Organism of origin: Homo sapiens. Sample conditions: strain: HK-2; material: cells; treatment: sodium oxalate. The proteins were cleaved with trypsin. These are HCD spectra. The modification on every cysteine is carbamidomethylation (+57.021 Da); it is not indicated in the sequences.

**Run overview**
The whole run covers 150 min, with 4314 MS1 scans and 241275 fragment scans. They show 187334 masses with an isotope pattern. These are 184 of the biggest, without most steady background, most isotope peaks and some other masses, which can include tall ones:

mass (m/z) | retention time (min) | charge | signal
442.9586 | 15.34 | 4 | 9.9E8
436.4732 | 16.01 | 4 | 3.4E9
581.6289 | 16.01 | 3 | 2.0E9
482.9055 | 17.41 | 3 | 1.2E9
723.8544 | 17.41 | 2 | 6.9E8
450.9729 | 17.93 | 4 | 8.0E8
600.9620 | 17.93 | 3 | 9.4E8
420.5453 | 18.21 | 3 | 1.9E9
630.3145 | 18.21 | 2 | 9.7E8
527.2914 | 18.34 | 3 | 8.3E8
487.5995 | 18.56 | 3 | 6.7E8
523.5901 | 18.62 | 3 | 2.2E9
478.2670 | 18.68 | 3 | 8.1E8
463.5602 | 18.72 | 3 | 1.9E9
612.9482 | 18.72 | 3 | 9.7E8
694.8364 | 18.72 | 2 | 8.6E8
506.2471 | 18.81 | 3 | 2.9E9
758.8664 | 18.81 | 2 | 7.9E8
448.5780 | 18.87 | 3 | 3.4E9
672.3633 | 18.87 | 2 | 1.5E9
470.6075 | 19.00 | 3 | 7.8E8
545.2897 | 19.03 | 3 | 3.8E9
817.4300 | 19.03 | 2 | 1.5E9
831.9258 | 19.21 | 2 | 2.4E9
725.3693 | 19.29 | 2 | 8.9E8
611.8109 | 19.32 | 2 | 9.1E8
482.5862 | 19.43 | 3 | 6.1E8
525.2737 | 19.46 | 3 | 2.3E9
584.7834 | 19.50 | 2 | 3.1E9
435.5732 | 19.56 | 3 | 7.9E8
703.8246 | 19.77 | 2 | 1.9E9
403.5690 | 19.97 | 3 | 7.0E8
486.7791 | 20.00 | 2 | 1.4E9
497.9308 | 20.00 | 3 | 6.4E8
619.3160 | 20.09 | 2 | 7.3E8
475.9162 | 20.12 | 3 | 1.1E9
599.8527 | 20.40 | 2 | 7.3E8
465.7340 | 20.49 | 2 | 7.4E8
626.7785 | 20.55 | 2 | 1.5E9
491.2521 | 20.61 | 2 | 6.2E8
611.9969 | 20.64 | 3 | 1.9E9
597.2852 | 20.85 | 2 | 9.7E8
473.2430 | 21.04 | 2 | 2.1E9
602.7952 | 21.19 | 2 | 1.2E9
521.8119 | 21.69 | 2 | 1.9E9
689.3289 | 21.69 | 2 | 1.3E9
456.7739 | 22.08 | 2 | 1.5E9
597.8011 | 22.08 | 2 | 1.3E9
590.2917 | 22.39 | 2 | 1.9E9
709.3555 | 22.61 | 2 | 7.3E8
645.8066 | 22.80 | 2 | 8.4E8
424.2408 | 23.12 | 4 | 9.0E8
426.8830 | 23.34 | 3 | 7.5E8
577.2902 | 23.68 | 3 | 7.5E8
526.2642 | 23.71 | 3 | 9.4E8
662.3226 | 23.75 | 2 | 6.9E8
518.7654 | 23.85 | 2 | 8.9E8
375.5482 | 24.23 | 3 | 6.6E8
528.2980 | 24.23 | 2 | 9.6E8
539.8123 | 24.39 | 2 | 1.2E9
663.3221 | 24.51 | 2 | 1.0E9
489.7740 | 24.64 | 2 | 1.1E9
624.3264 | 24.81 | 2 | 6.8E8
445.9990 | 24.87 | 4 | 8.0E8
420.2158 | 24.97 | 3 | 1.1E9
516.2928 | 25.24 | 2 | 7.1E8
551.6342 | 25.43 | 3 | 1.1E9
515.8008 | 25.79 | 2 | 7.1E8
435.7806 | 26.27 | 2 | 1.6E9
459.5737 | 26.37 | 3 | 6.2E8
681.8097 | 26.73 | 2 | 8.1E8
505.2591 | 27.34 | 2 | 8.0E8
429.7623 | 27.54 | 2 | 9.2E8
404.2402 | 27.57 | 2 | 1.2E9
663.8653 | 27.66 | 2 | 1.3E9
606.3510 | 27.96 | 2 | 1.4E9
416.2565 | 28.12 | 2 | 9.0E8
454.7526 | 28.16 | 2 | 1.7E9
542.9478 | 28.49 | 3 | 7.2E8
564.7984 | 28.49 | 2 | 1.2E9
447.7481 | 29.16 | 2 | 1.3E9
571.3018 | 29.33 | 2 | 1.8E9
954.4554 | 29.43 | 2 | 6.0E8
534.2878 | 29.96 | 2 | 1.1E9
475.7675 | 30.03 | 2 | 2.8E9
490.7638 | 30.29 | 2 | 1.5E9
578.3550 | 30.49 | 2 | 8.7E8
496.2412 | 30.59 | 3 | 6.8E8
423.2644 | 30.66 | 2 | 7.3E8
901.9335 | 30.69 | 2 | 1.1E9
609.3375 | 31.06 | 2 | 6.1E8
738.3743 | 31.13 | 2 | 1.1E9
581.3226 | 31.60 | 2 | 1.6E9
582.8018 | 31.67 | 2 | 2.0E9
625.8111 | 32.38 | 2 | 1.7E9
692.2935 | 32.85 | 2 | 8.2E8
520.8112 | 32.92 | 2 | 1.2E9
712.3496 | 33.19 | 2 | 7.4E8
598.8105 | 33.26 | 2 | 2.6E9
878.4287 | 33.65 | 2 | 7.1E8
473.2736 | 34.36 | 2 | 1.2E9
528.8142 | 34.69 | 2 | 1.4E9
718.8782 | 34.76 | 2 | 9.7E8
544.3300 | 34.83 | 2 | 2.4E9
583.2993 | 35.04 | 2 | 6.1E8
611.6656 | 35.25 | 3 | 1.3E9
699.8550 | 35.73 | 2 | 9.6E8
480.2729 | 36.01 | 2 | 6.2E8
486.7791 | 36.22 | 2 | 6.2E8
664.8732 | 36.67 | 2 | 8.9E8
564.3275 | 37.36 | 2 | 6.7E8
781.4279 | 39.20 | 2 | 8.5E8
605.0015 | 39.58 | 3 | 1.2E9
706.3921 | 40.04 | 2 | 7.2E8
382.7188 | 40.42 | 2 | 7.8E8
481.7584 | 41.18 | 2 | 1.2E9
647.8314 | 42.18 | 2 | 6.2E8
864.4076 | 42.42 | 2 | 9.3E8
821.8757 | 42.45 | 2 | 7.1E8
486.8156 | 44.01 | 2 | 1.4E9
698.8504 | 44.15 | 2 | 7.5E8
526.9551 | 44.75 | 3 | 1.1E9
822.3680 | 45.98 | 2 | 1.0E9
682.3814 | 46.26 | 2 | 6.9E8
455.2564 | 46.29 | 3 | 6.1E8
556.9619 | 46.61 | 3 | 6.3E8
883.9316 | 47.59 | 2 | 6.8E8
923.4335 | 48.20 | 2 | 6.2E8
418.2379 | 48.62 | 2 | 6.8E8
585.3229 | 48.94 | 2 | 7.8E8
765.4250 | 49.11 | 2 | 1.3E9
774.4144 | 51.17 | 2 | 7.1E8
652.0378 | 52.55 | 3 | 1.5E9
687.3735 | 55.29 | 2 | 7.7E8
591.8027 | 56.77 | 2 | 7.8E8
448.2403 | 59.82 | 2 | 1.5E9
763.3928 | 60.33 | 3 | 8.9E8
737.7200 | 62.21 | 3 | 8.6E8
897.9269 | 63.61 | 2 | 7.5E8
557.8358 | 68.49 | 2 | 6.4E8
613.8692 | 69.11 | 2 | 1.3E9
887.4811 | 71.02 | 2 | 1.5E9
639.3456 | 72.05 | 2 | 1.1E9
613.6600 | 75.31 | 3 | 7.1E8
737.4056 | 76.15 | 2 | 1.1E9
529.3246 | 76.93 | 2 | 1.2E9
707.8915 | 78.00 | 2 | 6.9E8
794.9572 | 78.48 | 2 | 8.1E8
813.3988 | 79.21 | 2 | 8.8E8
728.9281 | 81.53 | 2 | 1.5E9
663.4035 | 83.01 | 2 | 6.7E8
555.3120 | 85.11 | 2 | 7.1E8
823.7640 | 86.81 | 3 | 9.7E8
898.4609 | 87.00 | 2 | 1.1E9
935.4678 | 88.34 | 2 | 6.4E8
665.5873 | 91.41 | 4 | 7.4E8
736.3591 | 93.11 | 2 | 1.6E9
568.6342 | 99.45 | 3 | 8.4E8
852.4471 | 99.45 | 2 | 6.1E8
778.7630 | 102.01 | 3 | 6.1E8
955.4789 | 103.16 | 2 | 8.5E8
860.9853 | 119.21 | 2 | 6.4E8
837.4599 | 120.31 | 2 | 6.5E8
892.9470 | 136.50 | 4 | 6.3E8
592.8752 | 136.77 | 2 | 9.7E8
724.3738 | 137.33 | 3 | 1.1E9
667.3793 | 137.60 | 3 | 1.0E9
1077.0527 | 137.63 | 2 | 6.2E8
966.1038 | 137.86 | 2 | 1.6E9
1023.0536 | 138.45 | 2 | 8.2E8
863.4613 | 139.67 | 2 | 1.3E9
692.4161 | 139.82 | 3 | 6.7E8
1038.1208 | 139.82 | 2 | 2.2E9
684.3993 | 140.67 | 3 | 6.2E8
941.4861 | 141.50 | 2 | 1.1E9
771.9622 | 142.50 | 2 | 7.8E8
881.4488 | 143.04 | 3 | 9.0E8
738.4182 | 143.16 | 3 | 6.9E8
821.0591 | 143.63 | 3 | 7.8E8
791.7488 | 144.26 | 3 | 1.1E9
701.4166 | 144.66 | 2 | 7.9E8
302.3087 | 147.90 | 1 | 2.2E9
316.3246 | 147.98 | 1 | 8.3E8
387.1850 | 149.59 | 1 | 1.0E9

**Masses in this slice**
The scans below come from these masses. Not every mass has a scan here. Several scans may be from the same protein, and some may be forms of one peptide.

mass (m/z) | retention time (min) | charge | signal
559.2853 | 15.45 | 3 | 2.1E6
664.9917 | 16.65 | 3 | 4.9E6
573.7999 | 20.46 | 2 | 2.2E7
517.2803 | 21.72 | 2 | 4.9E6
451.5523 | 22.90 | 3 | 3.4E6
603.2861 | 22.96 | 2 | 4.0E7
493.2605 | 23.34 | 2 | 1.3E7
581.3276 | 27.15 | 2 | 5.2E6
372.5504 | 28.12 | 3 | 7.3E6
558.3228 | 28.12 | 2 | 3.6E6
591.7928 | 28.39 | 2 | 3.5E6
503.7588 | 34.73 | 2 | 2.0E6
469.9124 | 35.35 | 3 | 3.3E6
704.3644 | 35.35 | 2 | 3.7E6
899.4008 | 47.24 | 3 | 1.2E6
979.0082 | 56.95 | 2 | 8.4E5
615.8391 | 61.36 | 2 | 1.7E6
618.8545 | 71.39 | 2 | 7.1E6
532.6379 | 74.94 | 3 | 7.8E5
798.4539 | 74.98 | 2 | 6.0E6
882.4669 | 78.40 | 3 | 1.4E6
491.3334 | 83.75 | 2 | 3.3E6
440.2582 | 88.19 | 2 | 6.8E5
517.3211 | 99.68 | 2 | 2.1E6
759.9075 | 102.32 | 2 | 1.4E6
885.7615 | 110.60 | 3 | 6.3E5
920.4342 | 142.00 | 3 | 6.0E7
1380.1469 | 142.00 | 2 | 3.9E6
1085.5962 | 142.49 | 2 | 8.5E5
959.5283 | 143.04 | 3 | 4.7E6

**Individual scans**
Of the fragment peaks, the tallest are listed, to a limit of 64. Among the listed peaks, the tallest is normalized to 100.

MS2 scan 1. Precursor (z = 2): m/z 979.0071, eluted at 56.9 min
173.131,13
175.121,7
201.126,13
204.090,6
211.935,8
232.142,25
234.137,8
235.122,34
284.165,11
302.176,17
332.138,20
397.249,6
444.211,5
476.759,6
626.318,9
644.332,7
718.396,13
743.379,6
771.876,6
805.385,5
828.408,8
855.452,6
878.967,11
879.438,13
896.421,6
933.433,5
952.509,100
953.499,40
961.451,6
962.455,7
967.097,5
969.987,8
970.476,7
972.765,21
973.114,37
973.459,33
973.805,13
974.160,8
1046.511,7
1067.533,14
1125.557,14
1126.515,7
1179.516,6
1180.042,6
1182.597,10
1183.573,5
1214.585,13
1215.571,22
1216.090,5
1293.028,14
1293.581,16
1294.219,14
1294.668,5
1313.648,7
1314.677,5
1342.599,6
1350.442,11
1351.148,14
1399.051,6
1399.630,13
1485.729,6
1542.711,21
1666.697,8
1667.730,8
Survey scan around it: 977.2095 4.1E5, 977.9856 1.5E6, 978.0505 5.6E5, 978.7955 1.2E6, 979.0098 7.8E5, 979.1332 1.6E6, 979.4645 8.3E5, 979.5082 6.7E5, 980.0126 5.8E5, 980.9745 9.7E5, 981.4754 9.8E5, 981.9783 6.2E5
Labelled peaks: {"175.12": "y1", "718.40": "y8", "855.45": "y9", "952.51": "y10", "476.76": "y10++", "1067.53": "y11", "1214.59": "y12", "1313.65": "y13", "1485.73": "y15", "743.38": "y15++", "771.88": "y16++", "828.41": "y17++", "201.13": "b2", "302.18": "b3", "644.33": "b7", "284.17": "b3-H2O", "397.25": "b4-H2O", "626.32": "b7-H2O", "173.13": "a2", "969.99": "precursor-H2O++", "970.48": "precursor-NH3++"}
Assignment: TVTLGGDVFDPHGTLSGGAR - confident
Source protein: Structural maintenance of chromosomes protein 2 (SMC2, O95347)

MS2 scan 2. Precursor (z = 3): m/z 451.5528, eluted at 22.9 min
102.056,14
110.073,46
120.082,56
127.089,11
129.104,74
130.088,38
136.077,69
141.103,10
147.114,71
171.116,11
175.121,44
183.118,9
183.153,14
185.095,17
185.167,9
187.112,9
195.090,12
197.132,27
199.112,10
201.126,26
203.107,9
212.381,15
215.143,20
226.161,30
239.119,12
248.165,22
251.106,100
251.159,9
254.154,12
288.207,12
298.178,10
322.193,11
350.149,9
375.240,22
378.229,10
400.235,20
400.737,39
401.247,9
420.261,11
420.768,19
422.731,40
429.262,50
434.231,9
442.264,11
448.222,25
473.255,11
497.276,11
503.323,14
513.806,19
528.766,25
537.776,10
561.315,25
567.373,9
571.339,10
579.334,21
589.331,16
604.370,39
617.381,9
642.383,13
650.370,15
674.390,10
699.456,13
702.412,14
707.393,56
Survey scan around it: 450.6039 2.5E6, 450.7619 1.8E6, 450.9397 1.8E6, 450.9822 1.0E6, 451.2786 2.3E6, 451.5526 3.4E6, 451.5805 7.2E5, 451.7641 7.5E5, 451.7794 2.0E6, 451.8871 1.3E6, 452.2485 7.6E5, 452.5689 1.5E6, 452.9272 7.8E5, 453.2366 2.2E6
Labelled peaks: {"175.12": "y1", "288.21": "y2", "375.24": "y3", "579.33": "y5", "650.37": "y6", "707.39": "y7", "422.73": "y8++", "473.26": "y9++", "537.78": "y10++", "251.11": "a2", "102.06": "E immonium", "110.07": "H immonium", "120.08": "F immonium", "136.08": "Y immonium"}
Assignment: DYETHGAGFSIR - confident
Source protein: Neuropilin-1 (NRP1, O14786)

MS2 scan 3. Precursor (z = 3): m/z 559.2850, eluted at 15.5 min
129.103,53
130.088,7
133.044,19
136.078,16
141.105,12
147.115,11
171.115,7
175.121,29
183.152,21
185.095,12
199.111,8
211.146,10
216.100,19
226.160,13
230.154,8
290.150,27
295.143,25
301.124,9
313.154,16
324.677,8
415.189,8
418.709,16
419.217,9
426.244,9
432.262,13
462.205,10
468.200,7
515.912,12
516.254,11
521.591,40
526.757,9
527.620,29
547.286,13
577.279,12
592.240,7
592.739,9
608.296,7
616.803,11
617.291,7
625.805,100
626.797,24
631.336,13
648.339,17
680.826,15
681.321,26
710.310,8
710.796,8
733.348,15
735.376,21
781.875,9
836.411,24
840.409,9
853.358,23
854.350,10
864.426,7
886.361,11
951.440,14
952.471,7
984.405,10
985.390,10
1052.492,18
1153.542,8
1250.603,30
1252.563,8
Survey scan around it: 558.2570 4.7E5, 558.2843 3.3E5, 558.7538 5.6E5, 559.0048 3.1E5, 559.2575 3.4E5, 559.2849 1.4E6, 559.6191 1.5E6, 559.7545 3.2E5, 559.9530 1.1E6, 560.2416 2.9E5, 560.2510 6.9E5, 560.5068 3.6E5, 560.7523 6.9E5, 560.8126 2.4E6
Labelled peaks: {"175.12": "y1", "432.26": "y3", "547.29": "y4", "648.34": "y5", "324.68": "y5++", "735.38": "y6", "836.41": "y7", "418.71": "y7++", "951.44": "y8", "1052.49": "y9", "526.76": "y9++", "1153.54": "y10", "577.28": "y10++", "1250.60": "y11", "625.81": "y11++", "733.35": "y13++", "781.88": "y14++", "211.15": "b2", "426.24": "b4", "840.41": "b8", "616.80": "y11-H2O++", "617.29": "y11-NH3++", "680.83": "y12-H2O++", "681.32": "y12-NH3++", "183.15": "a2", "171.12": "internal PT-CO", "185.10": "internal PS", "199.11": "internal PT", "216.10": "internal SQ", "295.14": "internal PSQ-H2O", "313.15": "internal PSQ", "415.19": "internal PTTD"}
Assignment: LPSQPTTDTSTDKER - confident
Source protein: Biorientation of chromosomes in cell division protein 1-like 1 (BOD1L1, Q8NFC6)

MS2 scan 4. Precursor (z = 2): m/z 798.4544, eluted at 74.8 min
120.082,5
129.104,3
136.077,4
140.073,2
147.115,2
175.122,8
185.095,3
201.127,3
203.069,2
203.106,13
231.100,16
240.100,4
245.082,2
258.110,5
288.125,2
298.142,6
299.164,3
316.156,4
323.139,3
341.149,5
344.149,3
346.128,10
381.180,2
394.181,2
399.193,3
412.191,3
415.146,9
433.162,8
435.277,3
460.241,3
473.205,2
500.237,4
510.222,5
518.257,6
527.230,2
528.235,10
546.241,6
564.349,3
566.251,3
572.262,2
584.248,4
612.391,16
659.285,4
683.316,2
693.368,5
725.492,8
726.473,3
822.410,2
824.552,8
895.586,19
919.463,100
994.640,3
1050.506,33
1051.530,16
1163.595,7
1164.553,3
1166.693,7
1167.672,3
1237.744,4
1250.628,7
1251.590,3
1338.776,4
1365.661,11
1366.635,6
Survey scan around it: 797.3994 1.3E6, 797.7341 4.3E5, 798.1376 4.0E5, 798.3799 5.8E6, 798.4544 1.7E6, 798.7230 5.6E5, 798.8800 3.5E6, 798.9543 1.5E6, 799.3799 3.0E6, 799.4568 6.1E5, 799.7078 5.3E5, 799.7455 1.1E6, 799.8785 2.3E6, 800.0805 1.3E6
Labelled peaks: {"175.12": "y1", "612.39": "y5", "824.55": "y7", "895.59": "y8", "994.64": "y9", "1166.69": "y11", "1237.74": "y12", "1338.78": "y13", "258.11": "b2", "240.10": "b2-H2O", "341.15": "b3-H2O", "412.19": "b4-H2O", "584.25": "b6-H2O", "683.32": "b7-H2O", "1163.60": "b12-NH3"}
Assignment: EQTADGVAVIPVLQR - confident
Source protein: ADP-sugar pyrophosphatase (NUDT5, Q9UKK9)
Probably co-isolated: TEDSLMPEEEFLR/2 at m/z 798.38, with b2 231.10, b3 346.13, b4 433.16, y3 435.28, y5 693.37, y6 822.41, y7 919.46, y8 1050.51, y10 1250.63

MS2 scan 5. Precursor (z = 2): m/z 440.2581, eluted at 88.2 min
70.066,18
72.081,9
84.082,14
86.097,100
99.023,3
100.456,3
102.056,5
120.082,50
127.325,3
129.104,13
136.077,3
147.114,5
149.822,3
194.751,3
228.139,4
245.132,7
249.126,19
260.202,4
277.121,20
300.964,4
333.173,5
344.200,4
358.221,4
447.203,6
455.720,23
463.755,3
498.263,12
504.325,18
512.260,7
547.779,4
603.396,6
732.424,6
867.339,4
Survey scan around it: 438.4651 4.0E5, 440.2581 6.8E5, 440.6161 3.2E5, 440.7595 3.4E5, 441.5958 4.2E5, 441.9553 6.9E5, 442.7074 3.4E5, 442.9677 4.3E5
Labelled peaks: {"147.11": "y1", "260.20": "y2", "504.33": "y4", "603.40": "y5", "732.42": "y6", "277.12": "b2", "129.10": "y1-H2O", "249.13": "a2", "245.13": "internal PF", "344.20": "internal VPF", "70.07": "P immonium", "72.08": "V immonium", "84.08": "K-NH3 immonium", "86.10": "L/I immonium", "102.06": "E immonium", "120.08": "F immonium"}
Assignment: FEVPFLK - confident
Source protein: ADP-sugar pyrophosphatase (NUDT5, Q9UKK9)

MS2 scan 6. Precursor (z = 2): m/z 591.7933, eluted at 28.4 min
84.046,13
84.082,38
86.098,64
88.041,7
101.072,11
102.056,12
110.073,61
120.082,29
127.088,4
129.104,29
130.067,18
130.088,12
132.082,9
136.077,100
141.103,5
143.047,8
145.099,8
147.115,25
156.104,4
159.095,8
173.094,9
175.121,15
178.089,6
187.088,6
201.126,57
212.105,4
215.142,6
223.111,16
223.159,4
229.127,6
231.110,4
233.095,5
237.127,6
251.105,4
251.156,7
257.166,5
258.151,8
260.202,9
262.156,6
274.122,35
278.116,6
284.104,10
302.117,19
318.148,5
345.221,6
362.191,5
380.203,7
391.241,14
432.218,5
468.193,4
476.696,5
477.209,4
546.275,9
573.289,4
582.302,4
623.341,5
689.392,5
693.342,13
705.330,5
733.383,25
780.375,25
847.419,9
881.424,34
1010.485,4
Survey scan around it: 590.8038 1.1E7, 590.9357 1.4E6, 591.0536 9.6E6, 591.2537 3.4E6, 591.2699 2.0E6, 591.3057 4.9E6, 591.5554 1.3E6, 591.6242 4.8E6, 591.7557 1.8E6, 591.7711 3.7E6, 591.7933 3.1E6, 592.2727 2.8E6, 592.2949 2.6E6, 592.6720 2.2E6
Labelled peaks: {"147.12": "y1", "391.24": "y3", "733.38": "y6", "847.42": "y7", "1010.49": "y8", "173.09": "b2", "129.10": "y1-H2O", "130.09": "y1-NH3", "318.15": "b3-H2O", "145.10": "a2", "84.08": "K-NH3 immonium", "120.08": "F immonium", "136.08": "Y immonium"}
Assignment: ATYNPNMPFK - leaning
Source protein: Cell division cycle and apoptosis regulator protein 1 (CCAR1, Q8IX12), if the peptide is right

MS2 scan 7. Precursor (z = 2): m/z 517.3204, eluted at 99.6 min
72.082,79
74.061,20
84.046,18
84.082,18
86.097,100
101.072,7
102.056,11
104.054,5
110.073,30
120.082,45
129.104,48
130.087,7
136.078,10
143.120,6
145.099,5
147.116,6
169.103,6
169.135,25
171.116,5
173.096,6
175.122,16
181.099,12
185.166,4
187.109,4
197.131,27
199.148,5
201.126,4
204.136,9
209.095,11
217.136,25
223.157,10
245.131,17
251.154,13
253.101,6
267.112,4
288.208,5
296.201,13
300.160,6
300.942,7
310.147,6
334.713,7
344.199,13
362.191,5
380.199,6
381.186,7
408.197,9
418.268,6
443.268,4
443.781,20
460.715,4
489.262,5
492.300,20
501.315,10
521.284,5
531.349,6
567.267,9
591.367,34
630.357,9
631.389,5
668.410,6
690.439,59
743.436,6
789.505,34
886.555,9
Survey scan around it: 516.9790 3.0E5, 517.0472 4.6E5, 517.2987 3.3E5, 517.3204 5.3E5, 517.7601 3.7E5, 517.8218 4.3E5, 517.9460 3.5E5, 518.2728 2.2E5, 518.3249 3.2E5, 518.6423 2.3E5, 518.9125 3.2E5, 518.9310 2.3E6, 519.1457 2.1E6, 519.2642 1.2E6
Labelled peaks: {"175.12": "y1", "288.21": "y2", "492.30": "y4", "591.37": "y5", "690.44": "y6", "789.51": "y7", "886.56": "y8", "443.78": "y8++", "245.13": "b2", "344.20": "b3", "443.27": "b4", "217.14": "a2", "169.14": "internal PV-CO", "197.13": "internal PV", "199.15": "internal VV", "296.20": "internal PVV", "72.08": "V immonium", "86.10": "L/I immonium", "120.08": "F immonium"}
Assignment: FPVVVGFIR - confident
Source protein: Vesicle transport protein GOT1B (GOLT1B, Q9Y3E0)

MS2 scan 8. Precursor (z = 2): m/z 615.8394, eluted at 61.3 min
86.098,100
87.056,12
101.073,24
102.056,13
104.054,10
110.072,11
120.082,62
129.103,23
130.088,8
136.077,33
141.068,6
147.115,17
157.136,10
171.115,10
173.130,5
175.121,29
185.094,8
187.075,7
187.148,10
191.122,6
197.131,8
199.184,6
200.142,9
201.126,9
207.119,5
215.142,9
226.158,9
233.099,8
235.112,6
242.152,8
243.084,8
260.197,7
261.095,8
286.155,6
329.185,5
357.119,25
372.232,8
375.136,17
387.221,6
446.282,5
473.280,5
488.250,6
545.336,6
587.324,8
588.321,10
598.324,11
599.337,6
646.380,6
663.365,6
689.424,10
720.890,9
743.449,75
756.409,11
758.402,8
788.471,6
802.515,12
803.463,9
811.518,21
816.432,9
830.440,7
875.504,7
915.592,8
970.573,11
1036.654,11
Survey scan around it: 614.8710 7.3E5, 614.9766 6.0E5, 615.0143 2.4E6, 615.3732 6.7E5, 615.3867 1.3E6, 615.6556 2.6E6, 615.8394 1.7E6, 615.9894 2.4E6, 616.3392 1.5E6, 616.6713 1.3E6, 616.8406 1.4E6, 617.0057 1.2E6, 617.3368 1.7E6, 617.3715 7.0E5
Labelled peaks: {"175.12": "y1", "446.28": "y4", "545.34": "y5", "646.38": "y6", "743.45": "y7", "372.23": "y7++", "970.57": "y9", "261.10": "b2", "375.14": "b3", "243.08": "b2-H2O", "357.12": "b3-H2O", "102.06": "a1", "233.10": "a2", "86.10": "L/I immonium", "87.06": "N immonium", "104.05": "M immonium"}
Assignment: EMNLPTVSALR - confident
Source protein: Pyrroline-5-carboxylate reductase 2 (PYCR2, Q96C36)

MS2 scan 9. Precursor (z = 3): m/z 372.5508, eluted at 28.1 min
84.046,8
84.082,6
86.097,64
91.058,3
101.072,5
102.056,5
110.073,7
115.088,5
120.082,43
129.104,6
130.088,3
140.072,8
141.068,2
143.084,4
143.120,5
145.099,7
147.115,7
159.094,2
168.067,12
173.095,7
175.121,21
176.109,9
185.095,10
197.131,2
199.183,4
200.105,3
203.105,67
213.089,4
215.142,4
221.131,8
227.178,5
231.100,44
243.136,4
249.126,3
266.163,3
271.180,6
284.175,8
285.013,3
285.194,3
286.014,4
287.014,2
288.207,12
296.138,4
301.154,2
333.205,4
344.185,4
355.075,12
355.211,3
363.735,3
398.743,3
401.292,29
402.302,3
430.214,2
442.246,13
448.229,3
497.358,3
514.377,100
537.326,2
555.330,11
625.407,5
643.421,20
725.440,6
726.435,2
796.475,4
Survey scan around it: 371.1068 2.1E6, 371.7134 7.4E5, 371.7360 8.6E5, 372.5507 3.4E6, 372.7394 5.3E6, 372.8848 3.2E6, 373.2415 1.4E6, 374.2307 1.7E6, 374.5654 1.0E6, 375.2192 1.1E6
Labelled peaks: {"147.12": "y1", "284.18": "y2", "355.21": "y3", "442.25": "y4", "555.33": "y5", "725.44": "y7", "796.48": "y8", "398.74": "y8++", "249.13": "b2", "448.23": "b5", "129.10": "y1-H2O", "130.09": "y1-NH3", "266.16": "y2-H2O", "537.33": "y5-H2O", "430.21": "b5-H2O", "221.13": "a2", "200.11": "internal AAG", "296.14": "internal SAH", "301.15": "internal TAAG", "84.08": "K-NH3 immonium", "86.10": "L/I immonium", "110.07": "H immonium", "120.08": "F immonium"}
Assignment: FTAAGILSAHK - confident
Source protein: Pyrroline-5-carboxylate reductase 2 (PYCR2, Q96C36)

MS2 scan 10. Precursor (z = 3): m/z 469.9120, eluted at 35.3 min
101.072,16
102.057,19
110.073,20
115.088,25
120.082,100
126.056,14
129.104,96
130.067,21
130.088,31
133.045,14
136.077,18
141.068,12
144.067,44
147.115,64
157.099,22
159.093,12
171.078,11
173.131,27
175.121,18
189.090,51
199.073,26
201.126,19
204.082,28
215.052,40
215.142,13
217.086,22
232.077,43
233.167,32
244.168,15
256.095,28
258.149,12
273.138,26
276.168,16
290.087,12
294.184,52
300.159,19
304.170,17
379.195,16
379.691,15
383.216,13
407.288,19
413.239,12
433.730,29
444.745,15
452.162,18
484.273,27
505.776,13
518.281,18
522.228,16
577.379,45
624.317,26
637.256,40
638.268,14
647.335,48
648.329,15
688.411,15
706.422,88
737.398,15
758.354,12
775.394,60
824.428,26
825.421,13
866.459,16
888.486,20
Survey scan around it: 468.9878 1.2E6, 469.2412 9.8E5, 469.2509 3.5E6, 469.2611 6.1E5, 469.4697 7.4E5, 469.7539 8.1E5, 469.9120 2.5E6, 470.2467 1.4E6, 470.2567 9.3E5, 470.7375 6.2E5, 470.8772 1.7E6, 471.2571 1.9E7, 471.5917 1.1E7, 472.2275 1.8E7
Labelled peaks: {"175.12": "y1", "383.22": "y3", "484.27": "y4", "647.34": "y5", "775.39": "y6", "888.49": "y7", "444.75": "y7++", "518.28": "y8++", "217.09": "b2", "379.20": "y6-H2O++", "379.69": "y6-NH3++", "199.07": "b2-H2O", "256.10": "b3-H2O", "189.09": "a2", "258.15": "internal TGV", "304.17": "internal GVF", "101.07": "Q immonium", "110.07": "H immonium", "120.08": "F immonium", "136.08": "Y immonium"}
Assignment: DTGVFLQYTHAR - confident
Source protein: Probable arginine--tRNA ligase, mitochondrial (RARS2, Q5T160)

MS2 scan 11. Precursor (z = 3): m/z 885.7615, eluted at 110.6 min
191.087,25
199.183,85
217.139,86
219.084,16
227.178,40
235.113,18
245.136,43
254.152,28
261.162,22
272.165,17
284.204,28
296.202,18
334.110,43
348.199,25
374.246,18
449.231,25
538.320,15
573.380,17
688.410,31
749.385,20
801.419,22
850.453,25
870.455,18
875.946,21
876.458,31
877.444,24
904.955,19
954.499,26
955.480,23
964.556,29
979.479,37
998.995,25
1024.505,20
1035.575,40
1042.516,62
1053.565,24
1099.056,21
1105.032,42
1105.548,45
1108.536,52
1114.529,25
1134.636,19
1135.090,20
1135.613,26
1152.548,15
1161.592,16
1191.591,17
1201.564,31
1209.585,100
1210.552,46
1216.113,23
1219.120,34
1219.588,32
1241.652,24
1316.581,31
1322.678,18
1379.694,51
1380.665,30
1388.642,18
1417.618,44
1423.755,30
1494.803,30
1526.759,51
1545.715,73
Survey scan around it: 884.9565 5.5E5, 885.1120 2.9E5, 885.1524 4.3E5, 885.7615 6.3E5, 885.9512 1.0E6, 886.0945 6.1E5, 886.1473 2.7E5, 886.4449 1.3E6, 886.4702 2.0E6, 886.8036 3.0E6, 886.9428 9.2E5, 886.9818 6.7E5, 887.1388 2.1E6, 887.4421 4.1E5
Labelled peaks: {"261.16": "y2", "374.25": "y3", "1105.03": "y18++", "1161.59": "y19++", "219.08": "b2", "334.11": "b3", "1380.67": "b12", "1191.59": "b10-NH3", "191.09": "a2"}
Assignment: SMDLSEYIIRGDDEEWNEVLNK - tentative
Source protein: RNA cytidine acetyltransferase (NAT10, Q9H0A0), if the peptide is right

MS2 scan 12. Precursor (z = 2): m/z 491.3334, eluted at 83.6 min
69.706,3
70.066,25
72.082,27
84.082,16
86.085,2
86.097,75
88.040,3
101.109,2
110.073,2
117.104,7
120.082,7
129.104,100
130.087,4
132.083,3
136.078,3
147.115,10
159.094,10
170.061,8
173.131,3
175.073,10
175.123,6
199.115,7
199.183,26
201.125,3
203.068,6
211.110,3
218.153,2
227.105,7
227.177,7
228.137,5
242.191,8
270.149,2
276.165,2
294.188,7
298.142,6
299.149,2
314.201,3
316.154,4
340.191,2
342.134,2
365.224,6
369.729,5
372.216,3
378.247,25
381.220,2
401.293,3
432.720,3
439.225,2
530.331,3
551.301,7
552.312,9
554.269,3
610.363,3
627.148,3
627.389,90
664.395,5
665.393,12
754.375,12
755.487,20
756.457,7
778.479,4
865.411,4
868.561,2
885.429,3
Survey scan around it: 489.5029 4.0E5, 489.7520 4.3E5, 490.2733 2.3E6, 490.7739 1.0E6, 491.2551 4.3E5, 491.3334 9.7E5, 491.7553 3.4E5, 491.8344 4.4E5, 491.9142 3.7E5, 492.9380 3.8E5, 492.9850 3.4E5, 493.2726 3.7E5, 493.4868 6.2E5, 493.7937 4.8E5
Labelled peaks: nothing assigned
Assignment: unidentified

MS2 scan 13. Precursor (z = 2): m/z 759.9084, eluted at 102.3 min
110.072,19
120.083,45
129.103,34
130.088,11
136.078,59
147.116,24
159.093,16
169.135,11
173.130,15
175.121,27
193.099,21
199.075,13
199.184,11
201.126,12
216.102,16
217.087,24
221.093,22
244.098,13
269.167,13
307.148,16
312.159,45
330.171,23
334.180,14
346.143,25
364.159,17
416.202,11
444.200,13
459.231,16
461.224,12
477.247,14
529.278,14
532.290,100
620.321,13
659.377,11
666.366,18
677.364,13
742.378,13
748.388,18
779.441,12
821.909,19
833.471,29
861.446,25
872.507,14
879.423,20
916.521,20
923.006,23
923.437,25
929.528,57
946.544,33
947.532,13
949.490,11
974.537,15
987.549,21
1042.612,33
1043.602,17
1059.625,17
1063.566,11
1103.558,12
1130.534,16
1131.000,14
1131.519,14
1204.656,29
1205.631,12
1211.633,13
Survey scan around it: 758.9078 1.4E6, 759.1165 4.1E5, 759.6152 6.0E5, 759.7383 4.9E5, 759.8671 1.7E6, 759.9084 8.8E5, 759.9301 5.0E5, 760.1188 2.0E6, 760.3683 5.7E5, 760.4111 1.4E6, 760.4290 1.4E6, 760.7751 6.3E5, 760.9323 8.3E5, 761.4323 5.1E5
Labelled peaks: {"147.12": "y1", "861.45": "y8", "974.54": "y9", "1103.56": "y10", "216.10": "b3", "129.10": "y1-H2O", "130.09": "y1-NH3"}
Assignment: AGSVTELIQAAEAMK - tentative
Source protein: Talin-1 (TLN1, Q9Y490), if the peptide is right

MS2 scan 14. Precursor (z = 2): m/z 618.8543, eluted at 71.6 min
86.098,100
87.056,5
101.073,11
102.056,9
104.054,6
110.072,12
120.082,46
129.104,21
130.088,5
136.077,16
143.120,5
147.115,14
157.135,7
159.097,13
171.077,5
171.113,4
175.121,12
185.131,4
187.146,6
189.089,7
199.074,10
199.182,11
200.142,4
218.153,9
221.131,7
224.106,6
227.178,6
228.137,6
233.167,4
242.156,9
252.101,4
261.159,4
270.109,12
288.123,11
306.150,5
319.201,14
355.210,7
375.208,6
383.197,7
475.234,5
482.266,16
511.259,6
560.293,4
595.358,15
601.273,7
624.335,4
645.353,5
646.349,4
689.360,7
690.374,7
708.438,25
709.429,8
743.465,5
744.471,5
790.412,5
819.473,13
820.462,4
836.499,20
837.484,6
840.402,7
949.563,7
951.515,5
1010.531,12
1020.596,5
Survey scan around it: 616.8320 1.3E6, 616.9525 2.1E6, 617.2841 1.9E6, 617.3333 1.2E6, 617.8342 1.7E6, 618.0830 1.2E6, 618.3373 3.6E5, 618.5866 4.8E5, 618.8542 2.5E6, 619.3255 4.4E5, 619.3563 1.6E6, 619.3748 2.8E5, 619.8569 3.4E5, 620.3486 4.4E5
Labelled peaks: {"147.12": "y1", "218.15": "y2", "319.20": "y3", "482.27": "y4", "595.36": "y5", "708.44": "y6", "836.50": "y7", "288.12": "b3", "129.10": "y1-H2O", "130.09": "y1-NH3", "200.14": "y2-H2O", "819.47": "y7-NH3", "199.07": "b2-H2O", "270.11": "b3-H2O", "383.20": "b4-H2O", "511.26": "b5-H2O", "102.06": "a1", "189.09": "a2", "157.14": "internal AL-CO", "185.13": "internal AL", "199.18": "internal LL-CO", "227.18": "internal LL", "86.10": "L/I immonium", "101.07": "Q immonium", "136.08": "Y immonium"}
Assignment: ESALQLLYTAK - confident
Source protein: Talin-1 (TLN1, Q9Y490)

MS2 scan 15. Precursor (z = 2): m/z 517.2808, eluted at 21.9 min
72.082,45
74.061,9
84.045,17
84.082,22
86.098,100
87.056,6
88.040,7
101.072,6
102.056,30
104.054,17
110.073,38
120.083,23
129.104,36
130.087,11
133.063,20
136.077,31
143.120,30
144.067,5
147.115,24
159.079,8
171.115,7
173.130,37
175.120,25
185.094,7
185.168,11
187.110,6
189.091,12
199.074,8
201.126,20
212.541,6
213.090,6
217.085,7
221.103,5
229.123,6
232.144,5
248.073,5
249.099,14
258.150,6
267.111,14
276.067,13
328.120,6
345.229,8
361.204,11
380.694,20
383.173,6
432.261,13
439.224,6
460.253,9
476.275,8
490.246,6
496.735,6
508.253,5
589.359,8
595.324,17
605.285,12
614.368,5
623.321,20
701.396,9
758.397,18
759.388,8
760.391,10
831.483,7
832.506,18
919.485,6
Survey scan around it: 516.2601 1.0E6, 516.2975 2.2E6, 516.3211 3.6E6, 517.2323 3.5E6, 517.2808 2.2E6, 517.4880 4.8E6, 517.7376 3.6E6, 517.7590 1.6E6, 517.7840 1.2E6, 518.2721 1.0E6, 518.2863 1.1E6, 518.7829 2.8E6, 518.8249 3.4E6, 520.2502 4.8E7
Labelled peaks: {"147.12": "y1", "476.28": "y4", "589.36": "y5", "217.09": "b2", "758.40": "b7", "129.10": "y1-H2O", "130.09": "y1-NH3", "258.15": "y2-H2O", "199.07": "b2-H2O", "328.12": "b3-H2O", "88.04": "a1", "189.09": "a2", "72.08": "V immonium", "74.06": "T immonium", "84.05": "E-H2O immonium", "84.08": "K-NH3 immonium", "86.10": "L/I immonium", "102.06": "E immonium"}
Assignment: DTEVITVEK - leaning
Source protein: Bcl-2-like protein 13 (BCL2L13, Q9BXK5), if the peptide is right

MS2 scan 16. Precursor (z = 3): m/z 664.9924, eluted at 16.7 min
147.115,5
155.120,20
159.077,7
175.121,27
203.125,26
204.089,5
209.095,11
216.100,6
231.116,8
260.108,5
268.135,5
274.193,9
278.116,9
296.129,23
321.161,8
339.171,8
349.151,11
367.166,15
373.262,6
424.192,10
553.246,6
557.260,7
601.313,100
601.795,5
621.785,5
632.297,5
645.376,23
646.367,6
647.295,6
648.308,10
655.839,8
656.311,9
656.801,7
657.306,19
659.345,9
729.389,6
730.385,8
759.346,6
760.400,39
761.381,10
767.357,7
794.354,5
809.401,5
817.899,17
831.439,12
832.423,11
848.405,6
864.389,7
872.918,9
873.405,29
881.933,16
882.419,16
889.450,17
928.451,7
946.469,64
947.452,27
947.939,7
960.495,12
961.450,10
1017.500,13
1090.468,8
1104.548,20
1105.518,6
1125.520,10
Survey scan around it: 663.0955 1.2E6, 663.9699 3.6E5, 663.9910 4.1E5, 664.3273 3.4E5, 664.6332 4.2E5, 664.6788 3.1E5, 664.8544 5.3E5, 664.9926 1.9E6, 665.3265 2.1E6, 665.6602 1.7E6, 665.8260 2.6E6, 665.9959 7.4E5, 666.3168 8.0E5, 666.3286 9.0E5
Labelled peaks: {"175.12": "y1", "659.35": "y5", "730.39": "y6", "831.44": "y7", "767.36": "y13++", "817.90": "y14++", "947.45": "y16++", "231.12": "b2", "872.92": "y15-H2O++", "873.41": "y15-NH3++", "203.13": "a2"}
Assignment: VMQTDESNKETANLQER - confident
Source protein: Biorientation of chromosomes in cell division protein 1-like 1 (BOD1L1, Q8NFC6)

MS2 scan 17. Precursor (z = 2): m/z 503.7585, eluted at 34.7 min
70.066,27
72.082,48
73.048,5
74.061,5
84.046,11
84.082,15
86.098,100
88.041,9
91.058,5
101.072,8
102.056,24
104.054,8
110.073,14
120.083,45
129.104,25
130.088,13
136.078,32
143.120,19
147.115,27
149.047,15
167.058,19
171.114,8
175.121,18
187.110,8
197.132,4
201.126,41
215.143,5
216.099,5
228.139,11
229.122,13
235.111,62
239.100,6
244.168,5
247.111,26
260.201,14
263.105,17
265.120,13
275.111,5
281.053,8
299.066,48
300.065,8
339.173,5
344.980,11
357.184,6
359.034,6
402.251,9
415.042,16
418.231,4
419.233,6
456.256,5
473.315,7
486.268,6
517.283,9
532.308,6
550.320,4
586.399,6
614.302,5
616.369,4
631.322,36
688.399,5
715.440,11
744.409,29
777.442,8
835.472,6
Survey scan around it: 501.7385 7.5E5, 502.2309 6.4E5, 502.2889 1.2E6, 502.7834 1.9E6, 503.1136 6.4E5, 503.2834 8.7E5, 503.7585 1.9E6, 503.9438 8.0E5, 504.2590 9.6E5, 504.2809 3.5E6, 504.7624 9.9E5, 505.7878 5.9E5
Labelled peaks: {"175.12": "y1", "402.25": "y3", "517.28": "y4", "631.32": "y5", "744.41": "y6", "263.11": "b2", "614.30": "y5-NH3", "88.04": "a1", "235.11": "a2", "86.10": "L/I immonium", "120.08": "F immonium"}
Assignment: DFLNDNIR - fairly confident
Source protein: Tetraspanin-15 (TSPAN15, O95858)

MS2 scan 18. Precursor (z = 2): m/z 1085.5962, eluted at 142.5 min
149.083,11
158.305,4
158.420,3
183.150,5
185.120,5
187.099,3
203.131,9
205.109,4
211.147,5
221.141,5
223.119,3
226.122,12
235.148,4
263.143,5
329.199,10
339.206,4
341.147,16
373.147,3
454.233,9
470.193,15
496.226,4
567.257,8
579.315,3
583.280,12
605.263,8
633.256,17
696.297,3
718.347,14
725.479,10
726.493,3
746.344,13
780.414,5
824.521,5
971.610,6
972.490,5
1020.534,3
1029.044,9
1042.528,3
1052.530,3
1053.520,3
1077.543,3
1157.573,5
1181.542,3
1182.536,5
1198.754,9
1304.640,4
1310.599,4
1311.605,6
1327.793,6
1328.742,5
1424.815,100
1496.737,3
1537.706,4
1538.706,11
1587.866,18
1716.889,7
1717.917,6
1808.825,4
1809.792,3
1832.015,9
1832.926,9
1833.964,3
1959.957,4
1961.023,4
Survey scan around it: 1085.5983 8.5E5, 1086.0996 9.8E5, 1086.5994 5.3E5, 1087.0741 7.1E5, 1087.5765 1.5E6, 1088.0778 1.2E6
Labelled peaks: {"329.20": "y3", "725.48": "y7", "824.52": "y8", "971.61": "y9", "1198.75": "y11", "1327.79": "y12", "1424.82": "y13", "1587.87": "y14", "1029.04": "y18++", "211.15": "b2", "339.21": "b3", "454.23": "b4", "583.28": "b5", "746.34": "b6", "1020.53": "y18-NH3++", "1181.54": "b10-H2O", "1182.54": "b10-NH3", "183.15": "a2", "718.35": "a6", "226.12": "internal PQ", "341.15": "internal PQD", "470.19": "internal PQDE", "633.26": "internal PQDEY"}
Assignment: IPQDEYPEINFVGLLIGPR - confident
Source protein: Splicing factor 1 (SF1, Q15637)

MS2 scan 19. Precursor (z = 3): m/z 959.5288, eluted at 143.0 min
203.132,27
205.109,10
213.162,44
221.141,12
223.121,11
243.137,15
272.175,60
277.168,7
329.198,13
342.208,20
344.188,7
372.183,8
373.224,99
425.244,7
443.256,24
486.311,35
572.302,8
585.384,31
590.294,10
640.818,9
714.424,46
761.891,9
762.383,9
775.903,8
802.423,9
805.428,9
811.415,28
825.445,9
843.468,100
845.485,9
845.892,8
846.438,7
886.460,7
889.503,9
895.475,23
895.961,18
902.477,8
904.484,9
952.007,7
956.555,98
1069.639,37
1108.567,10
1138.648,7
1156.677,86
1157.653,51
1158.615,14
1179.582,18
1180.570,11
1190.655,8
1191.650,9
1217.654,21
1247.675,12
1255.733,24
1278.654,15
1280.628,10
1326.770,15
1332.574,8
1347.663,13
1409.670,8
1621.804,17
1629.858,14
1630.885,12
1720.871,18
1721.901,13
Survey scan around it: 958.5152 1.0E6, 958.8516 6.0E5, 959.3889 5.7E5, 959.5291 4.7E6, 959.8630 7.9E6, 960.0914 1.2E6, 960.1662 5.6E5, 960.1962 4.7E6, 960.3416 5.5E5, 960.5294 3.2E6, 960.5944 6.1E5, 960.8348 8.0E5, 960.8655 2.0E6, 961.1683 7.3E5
Labelled peaks: {"272.18": "y2", "373.22": "y3", "486.31": "y4", "585.38": "y5", "714.42": "y6", "843.47": "y7", "956.56": "y8", "1069.64": "y9", "1156.68": "y10", "1255.73": "y11", "1326.77": "y12", "1217.65": "y22++", "213.16": "b2", "342.21": "b3", "443.26": "b4", "1247.68": "b11", "775.90": "b14++", "1621.80": "b15", "811.42": "b15++", "1720.87": "b16", "904.48": "b17++", "825.45": "y7-H2O", "1138.65": "y10-H2O", "425.24": "b4-H2O", "802.42": "b15-H2O++", "895.48": "b17-H2O++", "895.96": "b17-NH3++", "952.01": "b18-H2O++", "243.14": "internal LE", "344.19": "internal LET", "372.18": "internal LEE"}
Assignment: VLETPQEIHTVSSEAVSLLEEVITPR - confident
Source protein: RNA cytidine acetyltransferase (NAT10, Q9H0A0)

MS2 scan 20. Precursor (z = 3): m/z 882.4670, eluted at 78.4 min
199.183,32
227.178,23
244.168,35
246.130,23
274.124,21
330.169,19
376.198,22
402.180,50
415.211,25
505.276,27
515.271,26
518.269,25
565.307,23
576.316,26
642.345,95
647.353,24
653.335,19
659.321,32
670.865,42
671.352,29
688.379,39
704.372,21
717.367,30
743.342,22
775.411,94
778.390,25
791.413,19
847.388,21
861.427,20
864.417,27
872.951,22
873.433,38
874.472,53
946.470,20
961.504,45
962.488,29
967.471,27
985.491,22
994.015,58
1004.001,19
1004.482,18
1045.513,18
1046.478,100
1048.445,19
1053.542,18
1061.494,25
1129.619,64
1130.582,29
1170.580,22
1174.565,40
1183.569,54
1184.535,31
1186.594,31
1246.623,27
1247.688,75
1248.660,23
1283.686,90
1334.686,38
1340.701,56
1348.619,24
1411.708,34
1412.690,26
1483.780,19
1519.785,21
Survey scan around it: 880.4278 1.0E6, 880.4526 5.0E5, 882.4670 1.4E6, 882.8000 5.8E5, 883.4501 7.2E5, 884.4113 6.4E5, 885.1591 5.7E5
Labelled peaks: {"376.20": "y4", "518.27": "y6", "688.38": "y8", "775.41": "y9", "874.47": "y10", "961.50": "y11", "1129.62": "y13", "565.31": "y13++", "1283.69": "y15", "642.35": "y15++", "1340.70": "y16", "670.87": "y16++", "1411.71": "y17", "791.41": "y19++", "994.02": "y24++", "274.12": "b2", "402.18": "b3", "515.27": "b4", "659.32": "b6", "967.47": "b10", "671.35": "y8-NH3", "985.49": "y24-NH3++", "246.13": "a2", "505.28": "internal PGPGPV"}
Assignment: CLQLGSPGPGPVAAGPGPASVSGLAAGSGR - confident
Source protein: Uncharacterized protein KIAA2013 (KIAA2013, Q8IYS2)

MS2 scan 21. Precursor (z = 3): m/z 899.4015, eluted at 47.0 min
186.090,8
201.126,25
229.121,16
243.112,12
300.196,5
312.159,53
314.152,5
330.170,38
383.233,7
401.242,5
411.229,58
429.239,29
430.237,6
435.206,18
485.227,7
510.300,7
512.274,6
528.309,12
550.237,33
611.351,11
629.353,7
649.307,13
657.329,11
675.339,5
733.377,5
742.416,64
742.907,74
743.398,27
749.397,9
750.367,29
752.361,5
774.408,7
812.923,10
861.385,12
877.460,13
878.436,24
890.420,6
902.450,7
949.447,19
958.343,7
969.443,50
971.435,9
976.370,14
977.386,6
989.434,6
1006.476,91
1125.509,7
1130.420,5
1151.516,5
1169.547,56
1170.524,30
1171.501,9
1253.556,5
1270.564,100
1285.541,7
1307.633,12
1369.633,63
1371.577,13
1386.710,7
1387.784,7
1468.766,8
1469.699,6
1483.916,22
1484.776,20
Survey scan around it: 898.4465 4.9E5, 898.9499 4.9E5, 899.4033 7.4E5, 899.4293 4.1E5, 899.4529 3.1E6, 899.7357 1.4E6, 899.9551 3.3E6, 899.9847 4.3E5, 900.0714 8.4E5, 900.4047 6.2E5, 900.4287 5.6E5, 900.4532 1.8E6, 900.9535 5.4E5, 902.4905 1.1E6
Labelled peaks: {"969.44": "y7", "485.23": "y7++", "1125.51": "y9", "1285.54": "y10", "1469.70": "y12", "861.39": "y22+++", "243.11": "b2", "976.37": "b8", "1130.42": "b10", "958.34": "b8-H2O"}
Assignment: NQYHDCSAPGPLACGVPYTCCIR - fairly confident
Source protein: Tetraspanin-15 (TSPAN15, O95858)

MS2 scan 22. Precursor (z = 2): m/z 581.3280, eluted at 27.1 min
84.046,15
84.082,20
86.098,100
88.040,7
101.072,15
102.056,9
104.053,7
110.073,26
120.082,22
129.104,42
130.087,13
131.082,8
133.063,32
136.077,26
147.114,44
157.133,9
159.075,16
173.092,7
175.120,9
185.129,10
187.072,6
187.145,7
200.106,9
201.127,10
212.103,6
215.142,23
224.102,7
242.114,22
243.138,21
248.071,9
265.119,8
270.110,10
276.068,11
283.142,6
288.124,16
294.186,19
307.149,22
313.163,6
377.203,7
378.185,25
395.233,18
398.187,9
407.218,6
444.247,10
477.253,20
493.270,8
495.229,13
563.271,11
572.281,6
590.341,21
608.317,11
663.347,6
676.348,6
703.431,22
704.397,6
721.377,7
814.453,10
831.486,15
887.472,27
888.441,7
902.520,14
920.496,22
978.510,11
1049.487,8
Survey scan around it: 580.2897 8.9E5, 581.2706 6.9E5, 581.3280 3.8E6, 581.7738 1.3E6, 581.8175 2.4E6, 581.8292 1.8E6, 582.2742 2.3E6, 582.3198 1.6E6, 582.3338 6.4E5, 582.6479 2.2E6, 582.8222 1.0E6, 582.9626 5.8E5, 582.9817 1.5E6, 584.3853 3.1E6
Labelled peaks: {"147.11": "y1", "307.15": "y2", "378.19": "y3", "477.25": "y4", "590.34": "y5", "703.43": "y6", "831.49": "y7", "902.52": "y8", "159.08": "b2", "129.10": "y1-H2O", "130.09": "y1-NH3", "814.45": "y7-NH3", "242.11": "b3-H2O", "131.08": "a2", "84.05": "Q-NH3 immonium", "84.08": "K-NH3 immonium", "86.10": "L/I immonium", "101.07": "Q immonium"}
Assignment: ASTAQLLVACK - confident
Source protein: Talin-1 (TLN1, Q9Y490) (or a close relative)

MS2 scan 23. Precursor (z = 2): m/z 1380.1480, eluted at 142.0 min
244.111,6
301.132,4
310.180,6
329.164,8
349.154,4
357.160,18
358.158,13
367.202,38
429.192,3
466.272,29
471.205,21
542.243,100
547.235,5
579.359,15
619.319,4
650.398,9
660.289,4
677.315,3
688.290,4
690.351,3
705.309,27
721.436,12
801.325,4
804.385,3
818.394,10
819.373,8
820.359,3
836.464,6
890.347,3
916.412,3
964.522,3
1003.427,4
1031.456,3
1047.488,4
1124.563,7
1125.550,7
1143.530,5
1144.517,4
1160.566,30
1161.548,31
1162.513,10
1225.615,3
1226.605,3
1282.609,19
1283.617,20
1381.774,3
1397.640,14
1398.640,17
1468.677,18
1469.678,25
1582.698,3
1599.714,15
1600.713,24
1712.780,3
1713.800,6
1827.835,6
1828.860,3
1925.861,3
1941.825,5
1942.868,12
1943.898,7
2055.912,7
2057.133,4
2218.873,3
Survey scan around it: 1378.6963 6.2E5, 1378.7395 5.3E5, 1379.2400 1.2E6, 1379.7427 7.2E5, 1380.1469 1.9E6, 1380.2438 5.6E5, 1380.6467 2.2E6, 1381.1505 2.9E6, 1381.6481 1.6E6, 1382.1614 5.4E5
Labelled peaks: {"310.18": "y2", "367.20": "y3", "466.27": "y4", "579.36": "y5", "650.40": "y6", "721.44": "y7", "836.46": "y8", "964.52": "y9", "1124.56": "y10", "1225.62": "y11", "1397.64": "y13", "1468.68": "y14", "1599.71": "y15", "357.16": "b3", "471.21": "b4", "542.24": "b5", "705.31": "b6", "818.39": "b7", "1160.57": "b10", "1582.70": "y15-NH3", "688.29": "b6-NH3", "1143.53": "b10-NH3", "329.16": "a3", "677.32": "a6", "244.11": "internal GW", "301.13": "internal WN", "349.15": "internal NAY", "358.16": "internal GWN", "429.19": "internal GWNA", "1398.64": "y13 M+1", "1469.68": "y14 M+1", "1600.71": "y15 M+1"}
Assignment: (ac)-AGWNAYIDNLMADGTCQDAAIVGYK - confident
Source protein: Profilin-1 (PFN1, P07737)

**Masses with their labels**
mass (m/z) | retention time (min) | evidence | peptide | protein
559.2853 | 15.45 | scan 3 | LPSQPTTDTSTDKER | BOD1L1
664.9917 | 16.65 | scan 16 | VMQTDESNKETANLQER | BOD1L1
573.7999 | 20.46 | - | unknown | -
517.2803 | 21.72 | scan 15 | DTEVITVEK (uncertain) | BCL2L13, if the peptide is right
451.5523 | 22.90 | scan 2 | DYETHGAGFSIR | NRP1
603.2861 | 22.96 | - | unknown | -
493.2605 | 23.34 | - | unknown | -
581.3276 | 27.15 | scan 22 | ASTAQLLVACK | TLN1 (or a close relative)
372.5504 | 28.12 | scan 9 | FTAAGILSAHK | PYCR2
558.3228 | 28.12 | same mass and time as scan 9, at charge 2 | FTAAGILSAHK | PYCR2
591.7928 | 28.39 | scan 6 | ATYNPNMPFK (uncertain) | CCAR1, if the peptide is right
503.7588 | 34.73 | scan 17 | DFLNDNIR | TSPAN15
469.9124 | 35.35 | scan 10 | DTGVFLQYTHAR | RARS2
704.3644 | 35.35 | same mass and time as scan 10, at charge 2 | DTGVFLQYTHAR | RARS2
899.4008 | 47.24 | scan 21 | NQYHDCSAPGPLACGVPYTCCIR | TSPAN15
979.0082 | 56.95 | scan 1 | TVTLGGDVFDPHGTLSGGAR | SMC2
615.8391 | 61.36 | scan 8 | EMNLPTVSALR | PYCR2
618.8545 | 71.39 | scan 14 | ESALQLLYTAK | TLN1
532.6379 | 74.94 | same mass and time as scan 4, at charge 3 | EQTADGVAVIPVLQR | NUDT5
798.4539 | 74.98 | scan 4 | EQTADGVAVIPVLQR | NUDT5
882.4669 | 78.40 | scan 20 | CLQLGSPGPGPVAAGPGPASVSGLAAGSGR | KIAA2013
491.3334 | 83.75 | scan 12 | unknown | -
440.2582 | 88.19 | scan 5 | FEVPFLK | NUDT5
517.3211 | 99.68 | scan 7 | FPVVVGFIR | GOLT1B
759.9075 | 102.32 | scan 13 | AGSVTELIQAAEAMK (uncertain) | TLN1, if the peptide is right
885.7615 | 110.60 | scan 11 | SMDLSEYIIRGDDEEWNEVLNK (uncertain) | NAT10, if the peptide is right
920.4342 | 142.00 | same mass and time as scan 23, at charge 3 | (ac)-AGWNAYIDNLMADGTCQDAAIVGYK | PFN1
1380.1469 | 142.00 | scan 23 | (ac)-AGWNAYIDNLMADGTCQDAAIVGYK | PFN1
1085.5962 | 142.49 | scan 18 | IPQDEYPEINFVGLLIGPR | SF1
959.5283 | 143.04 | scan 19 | VLETPQEIHTVSSEAVSLLEEVITPR | NAT10

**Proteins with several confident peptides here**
- Scans 3 and 16: 2 peptides of Biorientation of chromosomes in cell division protein 1-like 1 (BOD1L1, Q8NFC6). These scans cover residues 237-251 and 2913-2929 of its 3051 residues.
- Scans 4 and 5: 2 peptides of ADP-sugar pyrophosphatase (NUDT5, Q9UKK9). These scans cover residues 56-70 and 212-218 of its 219 residues.
- Scans 8 and 9: 2 peptides of Pyrroline-5-carboxylate reductase 2 (PYCR2, Q96C36). These scans cover residues 19-29 and 36-46 of its 320 residues.
- Scans 14 and 22: 2 peptides of Talin-1 (TLN1, Q9Y490). These scans cover residues 1770-1780 and 2433-2443 of its 2541 residues. 1 of the peptides could also come from a close relative. Scan 13 may belong here too.
- Scans 17 and 21: 2 peptides of Tetraspanin-15 (TSPAN15, O95858). These scans cover residues 122-129 and 166-188 of its 294 residues.